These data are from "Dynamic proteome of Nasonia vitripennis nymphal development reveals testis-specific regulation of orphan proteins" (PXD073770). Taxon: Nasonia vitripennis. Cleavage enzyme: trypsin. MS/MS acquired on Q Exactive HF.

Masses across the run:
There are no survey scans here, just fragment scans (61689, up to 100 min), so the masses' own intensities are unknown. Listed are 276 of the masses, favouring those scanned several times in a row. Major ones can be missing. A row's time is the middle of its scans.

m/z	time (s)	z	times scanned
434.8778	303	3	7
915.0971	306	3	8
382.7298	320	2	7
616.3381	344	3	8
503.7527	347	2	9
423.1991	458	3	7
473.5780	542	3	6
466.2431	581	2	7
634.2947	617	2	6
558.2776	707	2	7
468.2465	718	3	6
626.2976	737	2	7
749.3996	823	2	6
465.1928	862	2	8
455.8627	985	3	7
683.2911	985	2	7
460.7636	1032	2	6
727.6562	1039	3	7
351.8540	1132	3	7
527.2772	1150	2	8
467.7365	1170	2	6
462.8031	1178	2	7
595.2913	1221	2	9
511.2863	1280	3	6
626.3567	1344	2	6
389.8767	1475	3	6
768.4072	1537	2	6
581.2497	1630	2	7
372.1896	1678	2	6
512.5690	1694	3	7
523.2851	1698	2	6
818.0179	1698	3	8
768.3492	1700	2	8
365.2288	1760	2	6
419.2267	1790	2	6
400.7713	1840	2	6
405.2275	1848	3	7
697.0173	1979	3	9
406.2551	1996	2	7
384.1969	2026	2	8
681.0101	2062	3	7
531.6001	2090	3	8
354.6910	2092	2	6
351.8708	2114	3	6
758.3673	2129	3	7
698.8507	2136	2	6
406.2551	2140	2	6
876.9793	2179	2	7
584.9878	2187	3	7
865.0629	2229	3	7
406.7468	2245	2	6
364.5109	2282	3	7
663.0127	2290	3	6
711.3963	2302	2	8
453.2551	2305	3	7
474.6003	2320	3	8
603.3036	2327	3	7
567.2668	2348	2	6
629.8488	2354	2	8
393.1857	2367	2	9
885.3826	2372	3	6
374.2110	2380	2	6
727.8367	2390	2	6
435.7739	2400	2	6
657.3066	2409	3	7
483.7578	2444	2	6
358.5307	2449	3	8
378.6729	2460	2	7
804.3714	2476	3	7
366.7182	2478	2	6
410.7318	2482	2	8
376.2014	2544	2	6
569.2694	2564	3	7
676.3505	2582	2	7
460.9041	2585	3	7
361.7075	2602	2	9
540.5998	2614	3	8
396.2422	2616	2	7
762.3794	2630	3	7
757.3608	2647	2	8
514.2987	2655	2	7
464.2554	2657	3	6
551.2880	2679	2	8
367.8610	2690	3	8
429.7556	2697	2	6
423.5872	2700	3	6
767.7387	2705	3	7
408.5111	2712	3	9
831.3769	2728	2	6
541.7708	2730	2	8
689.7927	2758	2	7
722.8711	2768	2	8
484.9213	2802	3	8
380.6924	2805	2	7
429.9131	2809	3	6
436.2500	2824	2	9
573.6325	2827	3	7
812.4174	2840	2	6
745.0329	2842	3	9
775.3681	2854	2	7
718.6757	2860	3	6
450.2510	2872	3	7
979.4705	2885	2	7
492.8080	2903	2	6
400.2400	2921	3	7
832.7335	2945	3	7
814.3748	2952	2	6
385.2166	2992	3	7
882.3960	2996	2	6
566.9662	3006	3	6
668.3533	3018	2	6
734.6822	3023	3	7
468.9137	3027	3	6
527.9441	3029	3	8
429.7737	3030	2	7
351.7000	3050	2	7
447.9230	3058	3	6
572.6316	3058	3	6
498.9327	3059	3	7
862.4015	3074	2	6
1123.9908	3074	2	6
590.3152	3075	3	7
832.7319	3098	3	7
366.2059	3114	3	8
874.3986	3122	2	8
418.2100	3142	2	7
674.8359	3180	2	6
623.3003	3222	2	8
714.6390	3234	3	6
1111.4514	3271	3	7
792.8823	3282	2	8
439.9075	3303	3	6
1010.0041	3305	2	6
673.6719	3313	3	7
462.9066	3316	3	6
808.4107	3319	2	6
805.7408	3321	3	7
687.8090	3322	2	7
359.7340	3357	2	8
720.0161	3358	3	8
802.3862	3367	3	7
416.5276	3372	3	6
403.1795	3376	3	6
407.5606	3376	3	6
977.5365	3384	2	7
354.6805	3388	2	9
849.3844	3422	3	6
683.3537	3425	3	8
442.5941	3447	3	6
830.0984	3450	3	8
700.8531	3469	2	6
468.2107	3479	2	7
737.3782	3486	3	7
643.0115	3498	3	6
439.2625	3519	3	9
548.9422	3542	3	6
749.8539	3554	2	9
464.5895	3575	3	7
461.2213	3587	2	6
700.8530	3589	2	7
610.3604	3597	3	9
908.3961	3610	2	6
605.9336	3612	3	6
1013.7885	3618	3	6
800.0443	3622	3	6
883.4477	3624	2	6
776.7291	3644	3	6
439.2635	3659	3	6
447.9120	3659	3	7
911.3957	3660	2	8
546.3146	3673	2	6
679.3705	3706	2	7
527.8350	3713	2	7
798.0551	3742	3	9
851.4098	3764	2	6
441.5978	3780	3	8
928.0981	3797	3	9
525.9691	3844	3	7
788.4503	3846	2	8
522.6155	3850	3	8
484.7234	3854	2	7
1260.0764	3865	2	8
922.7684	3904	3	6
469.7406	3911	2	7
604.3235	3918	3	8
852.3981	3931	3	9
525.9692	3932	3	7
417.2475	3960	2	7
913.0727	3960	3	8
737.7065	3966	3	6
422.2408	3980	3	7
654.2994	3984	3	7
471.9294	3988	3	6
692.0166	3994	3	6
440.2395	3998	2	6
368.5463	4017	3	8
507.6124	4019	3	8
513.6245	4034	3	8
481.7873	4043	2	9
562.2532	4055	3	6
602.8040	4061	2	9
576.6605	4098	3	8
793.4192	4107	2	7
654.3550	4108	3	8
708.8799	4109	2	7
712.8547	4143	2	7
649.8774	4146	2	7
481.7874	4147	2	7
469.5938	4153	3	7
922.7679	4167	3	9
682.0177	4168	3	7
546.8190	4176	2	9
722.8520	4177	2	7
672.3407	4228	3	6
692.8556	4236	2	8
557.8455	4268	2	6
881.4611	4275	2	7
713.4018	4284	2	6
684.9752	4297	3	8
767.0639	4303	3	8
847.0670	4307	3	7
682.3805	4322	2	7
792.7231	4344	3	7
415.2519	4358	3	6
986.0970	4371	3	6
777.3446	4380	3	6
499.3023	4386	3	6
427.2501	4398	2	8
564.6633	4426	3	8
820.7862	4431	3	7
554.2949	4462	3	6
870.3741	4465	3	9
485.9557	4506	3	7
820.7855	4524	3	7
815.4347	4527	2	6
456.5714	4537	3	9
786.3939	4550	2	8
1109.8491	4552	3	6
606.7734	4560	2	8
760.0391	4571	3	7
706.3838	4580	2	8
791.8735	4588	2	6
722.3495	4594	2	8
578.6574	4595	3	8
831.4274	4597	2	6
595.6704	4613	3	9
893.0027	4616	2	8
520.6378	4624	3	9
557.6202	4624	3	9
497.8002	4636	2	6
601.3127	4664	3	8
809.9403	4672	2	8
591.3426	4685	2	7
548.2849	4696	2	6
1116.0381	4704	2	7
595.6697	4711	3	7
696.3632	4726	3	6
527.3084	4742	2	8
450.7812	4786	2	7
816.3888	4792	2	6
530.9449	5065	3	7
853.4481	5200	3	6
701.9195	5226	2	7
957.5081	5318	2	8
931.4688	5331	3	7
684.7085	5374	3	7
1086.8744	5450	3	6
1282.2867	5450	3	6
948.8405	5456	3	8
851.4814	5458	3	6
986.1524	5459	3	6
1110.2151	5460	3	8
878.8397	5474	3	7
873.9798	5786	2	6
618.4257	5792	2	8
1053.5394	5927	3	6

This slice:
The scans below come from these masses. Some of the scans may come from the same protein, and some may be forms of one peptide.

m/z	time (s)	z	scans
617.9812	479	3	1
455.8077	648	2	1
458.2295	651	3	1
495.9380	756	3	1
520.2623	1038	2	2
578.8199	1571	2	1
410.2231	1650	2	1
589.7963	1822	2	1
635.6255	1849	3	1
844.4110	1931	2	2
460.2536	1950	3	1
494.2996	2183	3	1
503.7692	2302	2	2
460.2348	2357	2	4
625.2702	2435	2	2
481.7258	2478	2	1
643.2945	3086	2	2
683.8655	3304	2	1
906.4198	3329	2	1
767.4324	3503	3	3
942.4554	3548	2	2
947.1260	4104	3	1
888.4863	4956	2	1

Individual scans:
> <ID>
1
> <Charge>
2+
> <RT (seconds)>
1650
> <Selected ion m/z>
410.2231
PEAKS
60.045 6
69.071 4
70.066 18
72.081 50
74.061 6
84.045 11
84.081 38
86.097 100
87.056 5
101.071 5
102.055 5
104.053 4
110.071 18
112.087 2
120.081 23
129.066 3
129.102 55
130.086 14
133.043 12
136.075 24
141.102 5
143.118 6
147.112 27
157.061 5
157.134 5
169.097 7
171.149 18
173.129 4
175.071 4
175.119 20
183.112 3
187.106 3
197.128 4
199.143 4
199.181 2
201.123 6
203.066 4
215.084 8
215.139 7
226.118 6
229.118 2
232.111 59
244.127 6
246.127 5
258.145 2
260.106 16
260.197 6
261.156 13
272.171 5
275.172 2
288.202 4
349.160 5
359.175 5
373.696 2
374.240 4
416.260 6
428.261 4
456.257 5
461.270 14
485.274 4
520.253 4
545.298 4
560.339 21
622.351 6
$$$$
Best match: C[+57.0215]VVSLNK [0.99]
Source protein: ubiquitinyl hydrolase 1 (A0A7M7H1Q1)
What each peak is:
y_1	147.112
y_2	261.156
y_3	374.240
y_4	461.270
y_5	560.339
b_2	260.106
b_3	359.175
y_1-H2O	129.102
y_1-NH3	130.086
y_2-NH3	244.127
a_1	133.043
a_2	232.111
internal-VS-H2O	169.097
internal-VV-CO	171.149
internal-SL-CO	173.129
internal-SL-H2O	183.112
internal-VS	187.106
internal-VV	199.143
internal-SL	201.123
S immonium	60.045
V immonium	72.081
K-NH3 immonium	84.081
L/I immonium	86.097
N immonium	87.056

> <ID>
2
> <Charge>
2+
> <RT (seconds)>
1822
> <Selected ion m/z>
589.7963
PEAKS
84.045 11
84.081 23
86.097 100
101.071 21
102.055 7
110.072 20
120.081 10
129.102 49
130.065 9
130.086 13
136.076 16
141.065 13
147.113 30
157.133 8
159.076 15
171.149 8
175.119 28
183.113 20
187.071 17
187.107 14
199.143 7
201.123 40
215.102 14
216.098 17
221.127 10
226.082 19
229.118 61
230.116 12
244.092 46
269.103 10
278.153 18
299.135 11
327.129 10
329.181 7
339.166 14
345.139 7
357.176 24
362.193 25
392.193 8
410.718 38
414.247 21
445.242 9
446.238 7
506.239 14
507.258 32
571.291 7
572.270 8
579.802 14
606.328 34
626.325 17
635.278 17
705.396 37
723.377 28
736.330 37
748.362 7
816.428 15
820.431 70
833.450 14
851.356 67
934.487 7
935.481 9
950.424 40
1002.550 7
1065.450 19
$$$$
Best match: ADGTQVVTQMK at M+1 [0.99]
Source protein: Chromo domain-containing protein (A0A7M7Q2S7)
What each peak is:
y_1	147.113
y_2	278.153
y_4	507.258
y_5	606.328
y_6	705.396
y_7	833.450
b_2	187.071
b_3	244.092
b_4	345.139
b_6	572.270
y_1-H2O	129.102
y_1-NH3	130.086
y_7-NH3	816.428
b_3-H2O	226.082
b_4-H2O	327.129
a_2	159.076
a_3	216.098
internal-TQV	329.181
Q-NH3 immonium	84.045
K-NH3 immonium	84.081
Q immonium	101.071

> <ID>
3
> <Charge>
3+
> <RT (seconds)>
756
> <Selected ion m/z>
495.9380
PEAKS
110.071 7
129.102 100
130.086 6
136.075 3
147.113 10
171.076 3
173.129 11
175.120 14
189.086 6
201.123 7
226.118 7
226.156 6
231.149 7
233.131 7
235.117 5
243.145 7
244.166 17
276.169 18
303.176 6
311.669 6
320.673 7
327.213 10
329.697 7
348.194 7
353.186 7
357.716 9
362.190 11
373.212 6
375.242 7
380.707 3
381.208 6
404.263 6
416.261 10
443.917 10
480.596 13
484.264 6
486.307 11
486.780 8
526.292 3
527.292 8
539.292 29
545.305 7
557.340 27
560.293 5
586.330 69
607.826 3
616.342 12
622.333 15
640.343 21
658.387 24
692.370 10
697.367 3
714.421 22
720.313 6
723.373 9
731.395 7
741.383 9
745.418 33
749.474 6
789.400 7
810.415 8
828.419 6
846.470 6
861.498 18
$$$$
Best match: GRLPDTTSTANKPK [0.99]
Source protein: Chromo domain-containing protein (A0A7M7Q2S7)
What each peak is:
y_1	147.113
y_2	244.166
y_4	486.307
y_5	557.340
y_6	658.387
y_6 2+	329.697
y_7	745.418
y_7 2+	373.212
y_8	846.470
b_3	327.213
b_5	539.292
b_6	640.343
b_6 2+	320.673
b_7	741.383
b_8	828.419
y_1-H2O	129.102
y_1-NH3	130.086
y_2-H2O	226.156
b_6-H2O	622.333
b_6-H2O 2+	311.669
b_7-H2O	723.373
b_7-H2O 2+	362.190
b_8-H2O	810.415

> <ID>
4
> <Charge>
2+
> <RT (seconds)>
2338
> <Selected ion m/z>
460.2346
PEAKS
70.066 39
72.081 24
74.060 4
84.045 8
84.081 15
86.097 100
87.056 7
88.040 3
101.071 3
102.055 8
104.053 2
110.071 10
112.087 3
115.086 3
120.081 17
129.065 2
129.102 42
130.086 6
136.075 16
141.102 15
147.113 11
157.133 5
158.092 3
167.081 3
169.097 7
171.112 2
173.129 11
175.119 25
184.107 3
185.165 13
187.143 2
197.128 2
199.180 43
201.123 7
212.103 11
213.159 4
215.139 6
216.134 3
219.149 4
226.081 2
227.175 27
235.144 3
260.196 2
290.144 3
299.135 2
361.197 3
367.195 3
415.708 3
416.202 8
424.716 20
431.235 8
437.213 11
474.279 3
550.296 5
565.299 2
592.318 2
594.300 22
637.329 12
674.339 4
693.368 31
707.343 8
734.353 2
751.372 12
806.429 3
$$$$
Best match: APNSIFDR [0.99]
Source protein: UBX domain-containing protein (100115747, A0A7M7LQM3)
What each peak is:
y_1	175.119
y_2	290.144
y_3	437.213
y_4	550.296
y_5	637.329
y_6	751.372
y_7 2+	424.716
b_2	169.097
y_1-NH3	158.092
y_7-H2O 2+	415.708
y_7-NH3 2+	416.202
a_2	141.102
internal-SI-CO	173.129
internal-PN-CO	184.107
internal-SI	201.123
internal-PN	212.103
internal-PNS	299.135
P immonium	70.066
L/I immonium	86.097
N immonium	87.056
D immonium	88.040
R-NH3 immonium	112.087
F immonium	120.081

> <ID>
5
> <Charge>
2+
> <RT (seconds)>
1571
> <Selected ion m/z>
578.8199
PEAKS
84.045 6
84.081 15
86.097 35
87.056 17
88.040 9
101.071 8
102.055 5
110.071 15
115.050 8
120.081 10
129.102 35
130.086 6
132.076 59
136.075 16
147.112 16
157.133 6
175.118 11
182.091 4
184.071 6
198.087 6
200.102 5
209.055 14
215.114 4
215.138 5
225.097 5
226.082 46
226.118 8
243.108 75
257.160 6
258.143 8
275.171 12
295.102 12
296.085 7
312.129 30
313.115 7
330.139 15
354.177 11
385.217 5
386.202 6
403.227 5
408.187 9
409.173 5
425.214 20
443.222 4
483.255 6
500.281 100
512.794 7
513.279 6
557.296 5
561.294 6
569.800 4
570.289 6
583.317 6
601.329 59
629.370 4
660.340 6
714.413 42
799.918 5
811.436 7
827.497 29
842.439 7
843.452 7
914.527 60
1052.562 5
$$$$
Best match: NQSLITPQQK [0.99]
Source protein: Chromo domain-containing protein (A0A7M7Q2S7)
What each peak is:
y_1	147.112
y_2	275.171
y_3	403.227
y_4	500.281
y_5	601.329
y_6	714.413
y_7	827.497
y_8	914.527
b_2	243.108
b_3	330.139
b_4	443.222
y_1-H2O	129.102
y_1-NH3	130.086
y_2-H2O	257.160
y_2-NH3	258.143
y_3-H2O	385.217
y_3-NH3	386.202
y_4-NH3	483.255
y_5-H2O	583.317
y_9-H2O 2+	512.794
y_9-NH3 2+	513.279
b_2-H2O	225.097
b_2-NH3	226.082
b_3-H2O	312.129
b_3-NH3	313.115
b_4-H2O	425.214
a_1	87.056
a_2	215.114
internal-IT	215.138
internal-PQ	226.118
internal-PQQ	354.177
Q-NH3 immonium	84.045
K-NH3 immonium	84.081
L/I immonium	86.097
Q immonium	101.071

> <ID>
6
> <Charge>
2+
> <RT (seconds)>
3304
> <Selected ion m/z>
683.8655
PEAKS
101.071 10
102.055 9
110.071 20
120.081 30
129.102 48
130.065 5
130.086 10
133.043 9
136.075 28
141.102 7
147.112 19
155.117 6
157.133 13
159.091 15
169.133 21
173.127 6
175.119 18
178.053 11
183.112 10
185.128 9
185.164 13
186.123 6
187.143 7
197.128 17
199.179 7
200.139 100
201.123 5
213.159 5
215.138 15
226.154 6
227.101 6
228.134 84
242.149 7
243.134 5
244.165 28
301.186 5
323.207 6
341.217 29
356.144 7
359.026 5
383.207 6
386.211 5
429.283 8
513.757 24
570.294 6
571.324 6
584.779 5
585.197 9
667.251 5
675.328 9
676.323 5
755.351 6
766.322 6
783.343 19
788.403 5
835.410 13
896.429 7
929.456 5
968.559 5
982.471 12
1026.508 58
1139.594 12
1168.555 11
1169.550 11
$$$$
Best match: NILPEENDVVPK [0.90]
Source protein: Transportin-3 (100118891, A0A7M7G4E1)
What each peak is:
y_1	147.112
y_2	244.165
y_8	929.456
y_9	1026.508
y_9 2+	513.757
y_10	1139.594
y_10 2+	570.294
b_2	228.134
b_3	341.217
y_1-H2O	129.102
y_1-NH3	130.086
y_2-H2O	226.154
b_3-H2O	323.207
a_2	200.139
internal-VP-CO	169.133
internal-VP	197.128
internal-PE	227.101
internal-PEE	356.144
E immonium	102.055

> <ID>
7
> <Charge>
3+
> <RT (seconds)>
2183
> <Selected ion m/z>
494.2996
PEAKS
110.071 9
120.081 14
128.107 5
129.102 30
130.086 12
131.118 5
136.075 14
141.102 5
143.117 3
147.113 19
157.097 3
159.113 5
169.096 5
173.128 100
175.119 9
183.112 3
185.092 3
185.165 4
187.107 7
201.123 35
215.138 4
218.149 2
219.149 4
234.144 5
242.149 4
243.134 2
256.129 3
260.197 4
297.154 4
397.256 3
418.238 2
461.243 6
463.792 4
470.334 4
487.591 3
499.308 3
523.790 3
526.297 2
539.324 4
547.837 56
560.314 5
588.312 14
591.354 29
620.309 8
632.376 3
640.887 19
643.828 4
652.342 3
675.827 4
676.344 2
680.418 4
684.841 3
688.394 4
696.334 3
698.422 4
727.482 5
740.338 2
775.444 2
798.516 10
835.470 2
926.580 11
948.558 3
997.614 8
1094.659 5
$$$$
Best match: TVVSPAQATRPIIK [0.99]
Source protein: Chromo domain-containing protein (A0A7M7Q2S7)
What each peak is:
y_1	147.113
y_2	260.197
y_4	470.334
y_6	727.482
y_7	798.516
y_8	926.580
y_8 2+	463.792
y_9	997.614
y_9 2+	499.308
y_10	1094.659
y_10 2+	547.837
y_11 2+	591.354
y_12 2+	640.887
b_2	201.123
y_1-H2O	129.102
y_1-NH3	130.086
y_10-NH3 2+	539.324
y_12-NH3 2+	632.376
b_2-H2O	183.112
a_2	173.128
internal-PA-CO	141.102
internal-SP-CO	157.097
internal-VS-CO	159.113
internal-PA	169.096
internal-SP	185.092
internal-VS	187.107
internal-SPA	256.129
internal-PAQ	297.154

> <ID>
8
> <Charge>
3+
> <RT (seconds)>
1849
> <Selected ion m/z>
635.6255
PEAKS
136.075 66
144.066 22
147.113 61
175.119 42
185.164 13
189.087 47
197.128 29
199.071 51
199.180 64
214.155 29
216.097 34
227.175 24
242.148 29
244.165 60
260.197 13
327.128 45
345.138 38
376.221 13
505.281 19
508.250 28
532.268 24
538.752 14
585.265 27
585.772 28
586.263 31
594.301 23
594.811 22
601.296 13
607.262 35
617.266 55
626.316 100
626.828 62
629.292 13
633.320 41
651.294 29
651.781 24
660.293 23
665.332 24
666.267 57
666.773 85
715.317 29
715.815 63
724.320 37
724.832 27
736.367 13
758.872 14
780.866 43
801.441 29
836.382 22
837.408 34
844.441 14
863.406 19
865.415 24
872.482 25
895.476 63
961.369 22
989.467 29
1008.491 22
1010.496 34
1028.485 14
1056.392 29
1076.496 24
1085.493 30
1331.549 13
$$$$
Best match: DTQIQQDSPDKDNSWK [0.90]
Source protein: Chromo domain-containing protein (A0A7M7Q2S7)
What each peak is:
y_1	147.113
y_8	989.467
y_9	1076.496
y_9 2+	538.752
y_11 2+	660.293
y_12 2+	724.320
y_13 2+	780.866
b_3	345.138
y_11-H2O 2+	651.294
y_11-NH3 2+	651.781
y_12-H2O 2+	715.317
y_12-NH3 2+	715.815
y_14-NH3 2+	836.382
b_2-H2O	199.071
b_3-H2O	327.128
a_2	189.087

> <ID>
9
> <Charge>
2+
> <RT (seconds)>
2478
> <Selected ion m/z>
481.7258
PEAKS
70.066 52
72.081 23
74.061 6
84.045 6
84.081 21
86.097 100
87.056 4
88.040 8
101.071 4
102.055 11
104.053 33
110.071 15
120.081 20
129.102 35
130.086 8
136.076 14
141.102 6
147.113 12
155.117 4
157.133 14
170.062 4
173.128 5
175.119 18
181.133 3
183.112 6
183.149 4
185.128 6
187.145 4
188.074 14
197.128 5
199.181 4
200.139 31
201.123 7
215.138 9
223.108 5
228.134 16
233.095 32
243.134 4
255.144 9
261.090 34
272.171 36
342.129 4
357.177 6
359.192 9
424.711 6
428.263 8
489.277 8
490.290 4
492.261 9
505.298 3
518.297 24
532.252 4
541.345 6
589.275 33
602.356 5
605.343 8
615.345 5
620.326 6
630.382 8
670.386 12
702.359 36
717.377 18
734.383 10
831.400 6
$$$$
Best match: MELGMEPR [0.99]
Source protein: proteasome endopeptidase complex (100120560, A0A7M7LLJ9)
What each peak is:
y_1	175.119
y_2	272.171
y_4	532.252
y_5	589.275
y_6	702.359
y_7	831.400
b_2	261.090
y_2-NH3	255.144
a_2	233.095
internal-EL-CO	215.138
internal-EL	243.134
P immonium	70.066
E-H2O immonium	84.045
L/I immonium	86.097
E immonium	102.055
M immonium	104.053
Likely co-fragmented peptide: KIEFPLPDEKTK, 3+, precursor 482.27. Ions: y_1 147.113, y_4 505.298, b_4 518.297, b_5 615.345, y_5 620.326, y_6 717.377

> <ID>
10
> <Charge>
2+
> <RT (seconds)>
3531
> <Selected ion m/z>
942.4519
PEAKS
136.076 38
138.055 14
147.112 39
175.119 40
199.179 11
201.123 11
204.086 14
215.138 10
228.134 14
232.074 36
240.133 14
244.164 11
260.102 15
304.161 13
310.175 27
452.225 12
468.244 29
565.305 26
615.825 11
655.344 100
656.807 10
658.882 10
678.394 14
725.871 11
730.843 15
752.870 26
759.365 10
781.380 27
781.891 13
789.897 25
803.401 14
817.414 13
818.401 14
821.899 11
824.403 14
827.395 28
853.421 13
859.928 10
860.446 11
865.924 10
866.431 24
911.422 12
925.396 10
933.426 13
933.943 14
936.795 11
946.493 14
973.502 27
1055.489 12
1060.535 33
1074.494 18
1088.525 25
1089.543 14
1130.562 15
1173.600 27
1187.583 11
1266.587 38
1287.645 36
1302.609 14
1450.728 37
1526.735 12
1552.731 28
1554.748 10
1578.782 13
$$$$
Best match: AC[+57.0215]VPSTPNVEPDASFYK at M+2 [0.30]
Source protein: Myotubularin-related protein 13 (A0A7M7GB50), if the peptide is right
What each peak is:
y_1	147.112
y_2	310.175
y_7	827.395
y_11	1266.587
b_2	232.074
b_10	1055.489
Y immonium	136.076

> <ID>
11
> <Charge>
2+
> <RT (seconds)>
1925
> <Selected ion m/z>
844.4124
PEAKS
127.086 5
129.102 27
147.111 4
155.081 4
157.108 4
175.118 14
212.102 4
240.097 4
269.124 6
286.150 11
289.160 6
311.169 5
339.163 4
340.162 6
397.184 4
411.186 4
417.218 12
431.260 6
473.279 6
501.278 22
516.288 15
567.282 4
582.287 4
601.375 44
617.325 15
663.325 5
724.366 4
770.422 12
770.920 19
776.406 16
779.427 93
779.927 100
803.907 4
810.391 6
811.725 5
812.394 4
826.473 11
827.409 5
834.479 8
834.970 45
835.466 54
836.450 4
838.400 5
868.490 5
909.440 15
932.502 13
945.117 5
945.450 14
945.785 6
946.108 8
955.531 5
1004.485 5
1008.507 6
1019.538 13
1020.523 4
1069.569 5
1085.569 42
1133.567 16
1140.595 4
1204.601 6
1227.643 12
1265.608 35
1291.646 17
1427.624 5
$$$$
Best match: GPNQSANSGVLM[+15.9949]VQNR [0.99]
Source protein: Chromo domain-containing protein (A0A7M7Q2S7)
What each peak is:
y_1	175.118
y_2	289.160
y_3	417.218
y_4	516.288
y_5	663.325
y_6	776.406
y_8	932.502
y_9	1019.538
y_10	1133.567
y_10 2+	567.282
y_11	1204.601
y_12	1291.646
b_2	155.081
b_3	269.124
b_4	397.184
y_1-H2O	157.108
y_9-CH4SO	955.531
y_10-CH4SO	1069.569
y_12-CH4SO	1227.643
a_2	127.086

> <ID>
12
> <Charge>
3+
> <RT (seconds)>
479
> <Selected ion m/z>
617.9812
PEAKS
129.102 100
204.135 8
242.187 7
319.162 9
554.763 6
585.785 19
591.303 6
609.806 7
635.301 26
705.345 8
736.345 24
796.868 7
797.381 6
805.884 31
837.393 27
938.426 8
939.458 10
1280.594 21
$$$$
Best match: LKSDKPSSATTTSTQDGK [0.90]
Source protein: [histone H3]-dimethyl-L-lysine(9) demethylase (A0A7M7HDP5)
What each peak is:
y_2	204.135
y_3	319.162
y_6	635.301
y_7	736.345
y_8	837.393
y_9	938.426
y_13	1280.594
y_16 2+	805.884
b_2	242.187
y_1-H2O	129.102
y_16-H2O 2+	796.868
y_16-NH3 2+	797.381

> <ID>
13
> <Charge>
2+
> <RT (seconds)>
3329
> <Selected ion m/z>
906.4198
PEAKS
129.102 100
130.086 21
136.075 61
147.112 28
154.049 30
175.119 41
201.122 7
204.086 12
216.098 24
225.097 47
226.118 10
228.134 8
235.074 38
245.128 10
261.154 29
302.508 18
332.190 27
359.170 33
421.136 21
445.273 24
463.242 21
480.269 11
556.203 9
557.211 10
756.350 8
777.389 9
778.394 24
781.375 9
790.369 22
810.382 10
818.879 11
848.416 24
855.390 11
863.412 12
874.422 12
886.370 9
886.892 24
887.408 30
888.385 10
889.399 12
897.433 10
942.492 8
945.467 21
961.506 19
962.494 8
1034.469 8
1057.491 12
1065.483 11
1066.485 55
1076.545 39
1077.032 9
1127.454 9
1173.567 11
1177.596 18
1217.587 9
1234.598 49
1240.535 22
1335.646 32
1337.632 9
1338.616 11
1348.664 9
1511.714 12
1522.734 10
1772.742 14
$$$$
Best match: SSGPM[+15.9949]TGTDLANSMLANK at M+1 [0.98]
Source protein: Chromo domain-containing protein (A0A7M7Q2S7)
What each peak is:
y_1	147.112
y_2	261.154
y_3	332.190
y_4	445.273
y_7	777.389
y_8	848.416
y_9	961.506
y_10	1076.545
y_12	1234.598
y_13	1335.646
y_15 2+	790.369
y_16 2+	818.879
y_1-H2O	129.102
y_1-NH3	130.086
y_12-NH3	1217.587
y_15-H2O 2+	781.375
y_7 isotope	778.394

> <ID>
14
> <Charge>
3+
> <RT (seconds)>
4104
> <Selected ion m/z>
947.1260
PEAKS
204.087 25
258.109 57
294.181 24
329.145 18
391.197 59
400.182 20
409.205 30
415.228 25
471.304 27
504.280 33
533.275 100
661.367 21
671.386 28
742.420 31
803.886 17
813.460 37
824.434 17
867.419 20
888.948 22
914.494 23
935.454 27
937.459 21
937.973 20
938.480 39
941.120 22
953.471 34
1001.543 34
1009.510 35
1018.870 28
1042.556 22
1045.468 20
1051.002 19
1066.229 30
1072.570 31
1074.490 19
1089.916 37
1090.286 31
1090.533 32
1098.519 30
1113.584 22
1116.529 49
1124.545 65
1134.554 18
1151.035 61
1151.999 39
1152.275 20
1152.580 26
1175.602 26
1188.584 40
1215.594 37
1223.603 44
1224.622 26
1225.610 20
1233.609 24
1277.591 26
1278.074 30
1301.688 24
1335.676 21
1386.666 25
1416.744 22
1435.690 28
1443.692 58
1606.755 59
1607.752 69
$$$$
Best match: QPISIGGSGSSYVYGYVDANYKPGMTK [0.90]
Source protein: proteasome endopeptidase complex (100120560, A0A7M7LLJ9)
What each peak is:
y_5	533.275
y_6	661.367
y_7	824.434
y_8	938.480
y_9	1009.510
y_10	1124.545
y_11	1223.603
y_12	1386.666
y_13	1443.692
y_14	1606.755
y_14 2+	803.886
y_22 2+	1151.035
b_12	1134.554
b_13	1233.609
b_4-NH3	409.205
b_10-NH3	867.419
b_11-H2O	953.471
b_12-H2O	1116.529
b_13-H2O	1215.594
b_15-H2O	1435.690
precursor-H2O 3+	941.120
internal-VDAN	400.182
y_14 isotope	1607.752

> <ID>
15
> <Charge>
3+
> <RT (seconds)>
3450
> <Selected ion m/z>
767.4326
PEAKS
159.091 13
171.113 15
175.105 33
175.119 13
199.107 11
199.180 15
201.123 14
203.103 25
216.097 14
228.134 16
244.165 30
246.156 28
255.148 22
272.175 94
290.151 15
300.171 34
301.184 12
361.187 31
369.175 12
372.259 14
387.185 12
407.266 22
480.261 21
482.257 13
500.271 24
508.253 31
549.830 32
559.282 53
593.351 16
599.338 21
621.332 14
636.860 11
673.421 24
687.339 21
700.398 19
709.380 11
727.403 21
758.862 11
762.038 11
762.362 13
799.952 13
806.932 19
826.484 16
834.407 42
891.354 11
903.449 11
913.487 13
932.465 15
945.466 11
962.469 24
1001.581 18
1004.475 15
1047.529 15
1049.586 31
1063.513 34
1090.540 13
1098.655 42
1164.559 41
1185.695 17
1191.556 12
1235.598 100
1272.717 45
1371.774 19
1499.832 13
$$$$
Best match: TTPTSTIVQVSSPNTLTSIKPK [0.90]
Source protein: Chromo domain-containing protein (A0A7M7Q2S7)
What each peak is:
y_2	244.165
y_3	372.259
y_6	673.421
y_9	1001.581
y_10	1098.655
y_10 2+	549.830
y_11	1185.695
y_11 2+	593.351
y_12	1272.717
y_12 2+	636.860
y_13	1371.774
y_14	1499.832
y_15 2+	799.952
y_20 2+	1049.586
b_2	203.103
a_2	175.105
internal-TPTS	387.185
internal-PTSTI	500.271
internal-PTSTIV	599.338

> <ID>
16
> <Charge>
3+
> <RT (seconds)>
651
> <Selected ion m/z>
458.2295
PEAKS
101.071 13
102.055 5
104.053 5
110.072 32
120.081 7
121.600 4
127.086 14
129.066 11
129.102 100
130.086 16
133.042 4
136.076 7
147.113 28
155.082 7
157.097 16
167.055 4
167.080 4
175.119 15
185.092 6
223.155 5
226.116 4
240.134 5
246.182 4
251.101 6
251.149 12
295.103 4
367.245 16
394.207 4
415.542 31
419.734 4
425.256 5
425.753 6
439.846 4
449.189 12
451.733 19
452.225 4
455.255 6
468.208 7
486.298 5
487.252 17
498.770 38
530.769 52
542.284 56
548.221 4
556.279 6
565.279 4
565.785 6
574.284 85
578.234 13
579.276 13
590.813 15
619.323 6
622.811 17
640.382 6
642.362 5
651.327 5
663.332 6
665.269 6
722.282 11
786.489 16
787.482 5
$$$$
Best match: AGPSSAAQAGRPM[+15.9949]R [0.99]
Source protein: Chromo domain-containing protein (A0A7M7Q2S7)
What each peak is:
y_1	175.119
y_8 2+	451.733
y_9 2+	487.252
y_10 2+	530.769
y_11 2+	574.284
y_12 2+	622.811
y_12 3+	415.542
y_13 2+	651.327
b_2	129.066
b_3	226.116
y_8-CH4SO 2+	419.734
y_9-CH4SO 2+	455.255
y_10-CH4SO 2+	498.770
y_11-CH4SO 2+	542.284
y_11-H2O 2+	565.279
y_12-CH4SO 2+	590.813
y_13-CH4SO 2+	619.323
a_2	101.071
precursor-H2O 3+	452.225
M immonium	104.053
y_11-H2O 2+ isotope	565.785

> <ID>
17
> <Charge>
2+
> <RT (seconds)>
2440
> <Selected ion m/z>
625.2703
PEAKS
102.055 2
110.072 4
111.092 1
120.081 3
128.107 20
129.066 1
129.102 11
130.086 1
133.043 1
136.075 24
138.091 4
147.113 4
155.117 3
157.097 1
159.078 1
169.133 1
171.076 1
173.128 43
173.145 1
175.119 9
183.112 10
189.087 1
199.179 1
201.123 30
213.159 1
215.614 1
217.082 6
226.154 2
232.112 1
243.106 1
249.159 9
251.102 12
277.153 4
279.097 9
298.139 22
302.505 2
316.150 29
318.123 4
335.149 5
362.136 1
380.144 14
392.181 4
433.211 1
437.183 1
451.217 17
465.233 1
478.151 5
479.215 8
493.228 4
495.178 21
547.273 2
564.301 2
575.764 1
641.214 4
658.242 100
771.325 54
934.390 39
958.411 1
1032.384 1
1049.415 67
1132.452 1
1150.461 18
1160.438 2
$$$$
Best match: VTDYIYC[+57.0215]C[+57.0215]R [0.99]
Source protein: proteasome endopeptidase complex (100120560, A0A7M7LLJ9)
What each peak is:
y_1	175.119
y_2	335.149
y_3	495.178
y_4	658.242
y_5	771.325
y_6	934.390
y_7	1049.415
y_8	1150.461
b_2	201.123
b_3	316.150
b_4	479.215
y_2-NH3	318.123
y_3-NH3	478.151
y_4-NH3	641.214
y_7-NH3	1032.384
y_8-H2O	1132.452
b_2-H2O	183.112
b_3-H2O	298.139
a_2	173.128
a_4	451.217
internal-TD-CO	189.087
internal-TD	217.082
internal-YI-CO	249.159
internal-DY-CO	251.102
internal-YI	277.153
internal-DY	279.097
internal-TDY-H2O	362.136
internal-TDY	380.144
internal-DYI	392.181
internal-IYC[+57.0215]	437.183
internal-TDYI	493.228
C(cam) immonium	133.043
Y immonium	136.075

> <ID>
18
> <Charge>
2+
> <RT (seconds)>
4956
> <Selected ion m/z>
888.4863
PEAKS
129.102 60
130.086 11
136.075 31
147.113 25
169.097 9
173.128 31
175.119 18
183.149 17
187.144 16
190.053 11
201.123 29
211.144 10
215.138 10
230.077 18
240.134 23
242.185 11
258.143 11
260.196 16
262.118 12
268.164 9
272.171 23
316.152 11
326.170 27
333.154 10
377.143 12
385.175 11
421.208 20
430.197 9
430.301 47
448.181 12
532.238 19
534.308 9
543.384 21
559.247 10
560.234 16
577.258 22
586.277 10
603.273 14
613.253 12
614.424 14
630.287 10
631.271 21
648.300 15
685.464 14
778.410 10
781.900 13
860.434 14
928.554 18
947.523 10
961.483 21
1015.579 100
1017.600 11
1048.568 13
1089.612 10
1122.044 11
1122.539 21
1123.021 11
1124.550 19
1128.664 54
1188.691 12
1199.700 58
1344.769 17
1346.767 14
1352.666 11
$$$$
Best match: SLDNFAISNEAAIGLLK [0.90]
Source protein: Transportin-3 (100118891, A0A7M7G4E1)
What each peak is:
y_1	147.113
y_2	260.196
y_4	430.301
y_5	543.384
y_6	614.424
y_7	685.464
y_9	928.554
y_10	1015.579
y_11	1128.664
y_12	1199.700
y_13	1346.767
b_2	201.123
b_3	316.152
b_4	430.197
b_5	577.258
b_6	648.300
y_1-H2O	129.102
y_1-NH3	130.086
y_2-H2O	242.185
b_5-H2O	559.247
b_5-NH3	560.234
b_6-H2O	630.287
b_6-NH3	631.271
a_2	173.128
internal-DN	230.077
internal-NF	262.118
internal-NFA	333.154
internal-DNF	377.143
internal-DNFA	448.181

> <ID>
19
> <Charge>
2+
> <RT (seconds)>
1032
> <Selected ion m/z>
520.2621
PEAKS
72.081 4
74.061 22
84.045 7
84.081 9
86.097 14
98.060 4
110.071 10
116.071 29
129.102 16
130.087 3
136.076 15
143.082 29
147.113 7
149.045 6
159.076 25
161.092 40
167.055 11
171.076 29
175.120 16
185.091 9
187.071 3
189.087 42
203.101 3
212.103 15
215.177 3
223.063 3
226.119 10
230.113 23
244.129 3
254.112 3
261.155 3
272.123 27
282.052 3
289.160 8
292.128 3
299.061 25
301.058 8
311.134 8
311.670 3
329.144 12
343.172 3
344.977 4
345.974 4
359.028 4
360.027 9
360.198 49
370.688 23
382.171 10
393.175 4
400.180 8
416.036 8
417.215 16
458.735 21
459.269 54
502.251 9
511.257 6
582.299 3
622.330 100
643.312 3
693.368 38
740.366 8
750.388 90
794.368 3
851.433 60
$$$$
Best match: STTGAYVANR [0.99]
Source protein: proteasome endopeptidase complex (100120560, A0A7M7LLJ9)
What each peak is:
y_1	175.120
y_2	289.160
y_3	360.198
y_4	459.269
y_5	622.330
y_5 2+	311.670
y_6	693.368
y_7	750.388
y_8	851.433
b_2	189.087
y_3-NH3	343.172
y_8-H2O 2+	417.215
b_2-H2O	171.076
b_3-H2O	272.123
b_4-H2O	329.144
b_5-H2O	400.180
a_2	161.092
precursor-H2O 2+	511.257
internal-TG	159.076
internal-TT-H2O	185.091
internal-TT	203.101
internal-TGA-H2O	212.103
internal-TGA	230.113
internal-GAY	292.128
internal-TGAY	393.175
V immonium	72.081
T immonium	74.061
Y immonium	136.076

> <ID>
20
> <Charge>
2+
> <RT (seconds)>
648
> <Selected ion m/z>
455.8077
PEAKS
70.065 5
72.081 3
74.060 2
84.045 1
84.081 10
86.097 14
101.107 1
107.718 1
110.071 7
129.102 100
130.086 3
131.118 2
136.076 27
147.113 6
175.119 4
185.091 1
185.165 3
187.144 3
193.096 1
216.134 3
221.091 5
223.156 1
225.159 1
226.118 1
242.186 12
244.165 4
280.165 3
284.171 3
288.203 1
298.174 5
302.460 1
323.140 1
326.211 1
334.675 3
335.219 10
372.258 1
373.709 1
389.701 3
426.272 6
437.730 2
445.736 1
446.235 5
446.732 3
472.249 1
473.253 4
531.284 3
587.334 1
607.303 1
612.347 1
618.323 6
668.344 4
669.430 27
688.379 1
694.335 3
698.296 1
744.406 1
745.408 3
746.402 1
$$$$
Best match: LKPSIKPK [0.98]
Source protein: Chromo domain-containing protein (A0A7M7Q2S7)
What each peak is:
y_1	147.113
y_2	244.165
y_3	372.258
y_6	669.430
y_6 2+	335.219
b_2	242.186
b_4	426.272
y_1-H2O	129.102
y_1-NH3	130.086
y_6-H2O 2+	326.211
b_2-NH3	225.159
internal-PSI-H2O	280.165
internal-PSI	298.174
P immonium	70.065
K-NH3 immonium	84.081
L/I immonium	86.097
K immonium	101.107

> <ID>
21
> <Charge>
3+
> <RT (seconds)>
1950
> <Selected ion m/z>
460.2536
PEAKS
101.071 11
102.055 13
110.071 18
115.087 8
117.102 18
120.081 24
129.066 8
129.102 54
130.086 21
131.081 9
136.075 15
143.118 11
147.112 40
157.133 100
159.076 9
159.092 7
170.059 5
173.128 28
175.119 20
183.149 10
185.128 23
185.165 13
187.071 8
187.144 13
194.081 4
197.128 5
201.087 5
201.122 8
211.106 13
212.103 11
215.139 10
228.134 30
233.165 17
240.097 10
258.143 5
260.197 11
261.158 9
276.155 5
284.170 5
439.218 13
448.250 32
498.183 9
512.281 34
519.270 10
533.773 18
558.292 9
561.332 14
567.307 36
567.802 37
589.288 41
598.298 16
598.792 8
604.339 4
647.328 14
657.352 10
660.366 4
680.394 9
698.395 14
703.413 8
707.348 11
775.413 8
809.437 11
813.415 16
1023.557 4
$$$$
Best match: VQQPIDHISVSR [0.99]
Source protein: ubiquitinyl hydrolase 1 (A0A7M7H1Q1)
What each peak is:
y_1	175.119
y_4	448.250
y_5	561.332
y_6	698.395
y_7	813.415
y_9	1023.557
y_9 2+	512.281
b_2	228.134
y_10-H2O 2+	567.307
y_10-NH3 2+	567.802
b_2-NH3	211.106
Q immonium	101.071
H immonium	110.071

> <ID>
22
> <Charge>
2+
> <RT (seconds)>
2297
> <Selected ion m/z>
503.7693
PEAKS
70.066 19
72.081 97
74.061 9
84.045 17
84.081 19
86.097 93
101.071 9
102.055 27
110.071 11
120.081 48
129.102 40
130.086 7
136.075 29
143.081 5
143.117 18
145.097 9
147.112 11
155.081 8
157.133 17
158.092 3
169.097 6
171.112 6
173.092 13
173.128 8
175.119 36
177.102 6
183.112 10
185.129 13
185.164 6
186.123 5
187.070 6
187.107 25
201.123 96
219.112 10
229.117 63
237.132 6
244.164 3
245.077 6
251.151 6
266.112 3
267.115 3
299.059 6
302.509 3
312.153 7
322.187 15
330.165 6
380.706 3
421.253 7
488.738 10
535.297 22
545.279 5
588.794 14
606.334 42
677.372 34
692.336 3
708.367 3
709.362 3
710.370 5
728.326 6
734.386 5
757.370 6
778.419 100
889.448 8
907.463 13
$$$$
Best match: VETAANVFR [0.99]
Source protein: proteasome endopeptidase complex (100120560, A0A7M7LLJ9)
What each peak is:
y_1	175.119
y_2	322.187
y_3	421.253
y_4	535.297
y_5	606.334
y_6	677.372
y_7	778.419
y_8	907.463
b_2	229.117
b_3	330.165
y_1-NH3	158.092
y_7-H2O 2+	380.706
y_8-H2O	889.448
b_3-H2O	312.153
a_2	201.123
internal-AA	143.081
internal-TA-CO	145.097
internal-TA-H2O	155.081
internal-TA	173.092
V immonium	72.081
T immonium	74.061
E-H2O immonium	84.045
E immonium	102.055
F immonium	120.081

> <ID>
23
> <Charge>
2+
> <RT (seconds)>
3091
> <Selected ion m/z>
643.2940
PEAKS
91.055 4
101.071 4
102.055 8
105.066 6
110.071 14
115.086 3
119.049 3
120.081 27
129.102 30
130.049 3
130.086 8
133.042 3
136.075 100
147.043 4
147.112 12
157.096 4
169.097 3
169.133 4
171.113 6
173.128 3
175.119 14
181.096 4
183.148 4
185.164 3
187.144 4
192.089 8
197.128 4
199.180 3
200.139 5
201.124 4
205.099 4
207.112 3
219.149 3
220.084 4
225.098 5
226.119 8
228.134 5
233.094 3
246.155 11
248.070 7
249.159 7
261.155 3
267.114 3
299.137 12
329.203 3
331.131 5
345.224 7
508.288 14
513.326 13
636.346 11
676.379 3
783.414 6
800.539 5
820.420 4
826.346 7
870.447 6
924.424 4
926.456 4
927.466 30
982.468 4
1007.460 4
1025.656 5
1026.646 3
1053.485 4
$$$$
Best match: SC[+57.0215]INC[+57.0215]IFENK at M+1 [0.55]
Source protein: Myotubularin-related protein 13 (A0A7M7GB50), if the peptide is right
What each peak is:
y_1	147.112
y_2	261.155
y_7	924.424
b_2	248.070
y_1-H2O	129.102
y_1-NH3	130.086
E immonium	102.055
F immonium	120.081
C(cam) immonium	133.042

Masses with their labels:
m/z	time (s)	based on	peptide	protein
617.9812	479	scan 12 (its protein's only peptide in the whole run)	LKSDKPSSATTTSTQDGK	[histone H3]-dimethyl-L-lysine(9) demethylase (A0A7M7HDP5) (rests on one peptide)
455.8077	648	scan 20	LKPSIKPK	Chromo domain-containing protein (A0A7M7Q2S7)
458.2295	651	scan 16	AGPSSAAQAGRPM[+15.9949]R	Chromo domain-containing protein (A0A7M7Q2S7)
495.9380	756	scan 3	GRLPDTTSTANKPK	Chromo domain-containing protein (A0A7M7Q2S7)
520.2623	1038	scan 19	STTGAYVANR	proteasome endopeptidase complex (A0A7M7LLJ9)
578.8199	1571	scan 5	NQSLITPQQK	Chromo domain-containing protein (A0A7M7Q2S7)
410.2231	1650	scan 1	C[+57.0215]VVSLNK	ubiquitinyl hydrolase 1 (A0A7M7H1Q1)
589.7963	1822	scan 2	ADGTQVVTQMK at M+1	Chromo domain-containing protein (A0A7M7Q2S7)
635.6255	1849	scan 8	DTQIQQDSPDKDNSWK	Chromo domain-containing protein (A0A7M7Q2S7)
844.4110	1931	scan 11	GPNQSANSGVLM[+15.9949]VQNR	Chromo domain-containing protein (A0A7M7Q2S7)
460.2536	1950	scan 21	VQQPIDHISVSR	ubiquitinyl hydrolase 1 (A0A7M7H1Q1)
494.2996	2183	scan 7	TVVSPAQATRPIIK	Chromo domain-containing protein (A0A7M7Q2S7)
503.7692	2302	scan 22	VETAANVFR	proteasome endopeptidase complex (A0A7M7LLJ9)
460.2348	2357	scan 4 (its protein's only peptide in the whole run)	APNSIFDR	UBX domain-containing protein (A0A7M7LQM3) (rests on one peptide)
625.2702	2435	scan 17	VTDYIYC[+57.0215]C[+57.0215]R	proteasome endopeptidase complex (A0A7M7LLJ9)
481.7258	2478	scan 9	MELGMEPR	proteasome endopeptidase complex (A0A7M7LLJ9)
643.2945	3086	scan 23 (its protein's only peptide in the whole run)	SC[+57.0215]INC[+57.0215]IFENK at M+1 (uncertain)	Myotubularin-related protein 13 (A0A7M7GB50), if the peptide is right (rests on one peptide)
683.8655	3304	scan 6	NILPEENDVVPK	Transportin-3 (A0A7M7G4E1)
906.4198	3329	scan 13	SSGPM[+15.9949]TGTDLANSMLANK at M+1	Chromo domain-containing protein (A0A7M7Q2S7)
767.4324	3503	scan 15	TTPTSTIVQVSSPNTLTSIKPK	Chromo domain-containing protein (A0A7M7Q2S7)
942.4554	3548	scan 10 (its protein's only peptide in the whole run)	AC[+57.0215]VPSTPNVEPDASFYK at M+2 (only a guess)	Myotubularin-related protein 13 (A0A7M7GB50), if the peptide is right (rests on one peptide)
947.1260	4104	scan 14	QPISIGGSGSSYVYGYVDANYKPGMTK	proteasome endopeptidase complex (A0A7M7LLJ9)
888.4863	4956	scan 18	SLDNFAISNEAAIGLLK	Transportin-3 (A0A7M7G4E1)

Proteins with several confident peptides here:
- Scans 1 and 21: 2 peptides of ubiquitinyl hydrolase 1 (A0A7M7H1Q1). These scans cover residues 577-583 and 857-868 of its 1022 residues.
- Scans 2, 3, 5, 7, 8, 11, 13, 15, 16 and 20: 10 peptides of Chromo domain-containing protein (A0A7M7Q2S7). These scans cover residues 84-99, 189-196, 303-316, 415-432, 472-487, 515-525, 635-656, 670-683, 690-699 and 735-748 of its 1190 residues.
- Scans 6 and 18: 2 peptides of Transportin-3 (100118891, A0A7M7G4E1). These scans cover residues 472-483 and 569-585 of its 948 residues.
- Scans 9, 14, 17, 19 and 22: 5 peptides of proteasome endopeptidase complex (100120560, A0A7M7LLJ9). These scans cover residues 51-60, 68-76, 99-115 and 154-180 of its 231 residues.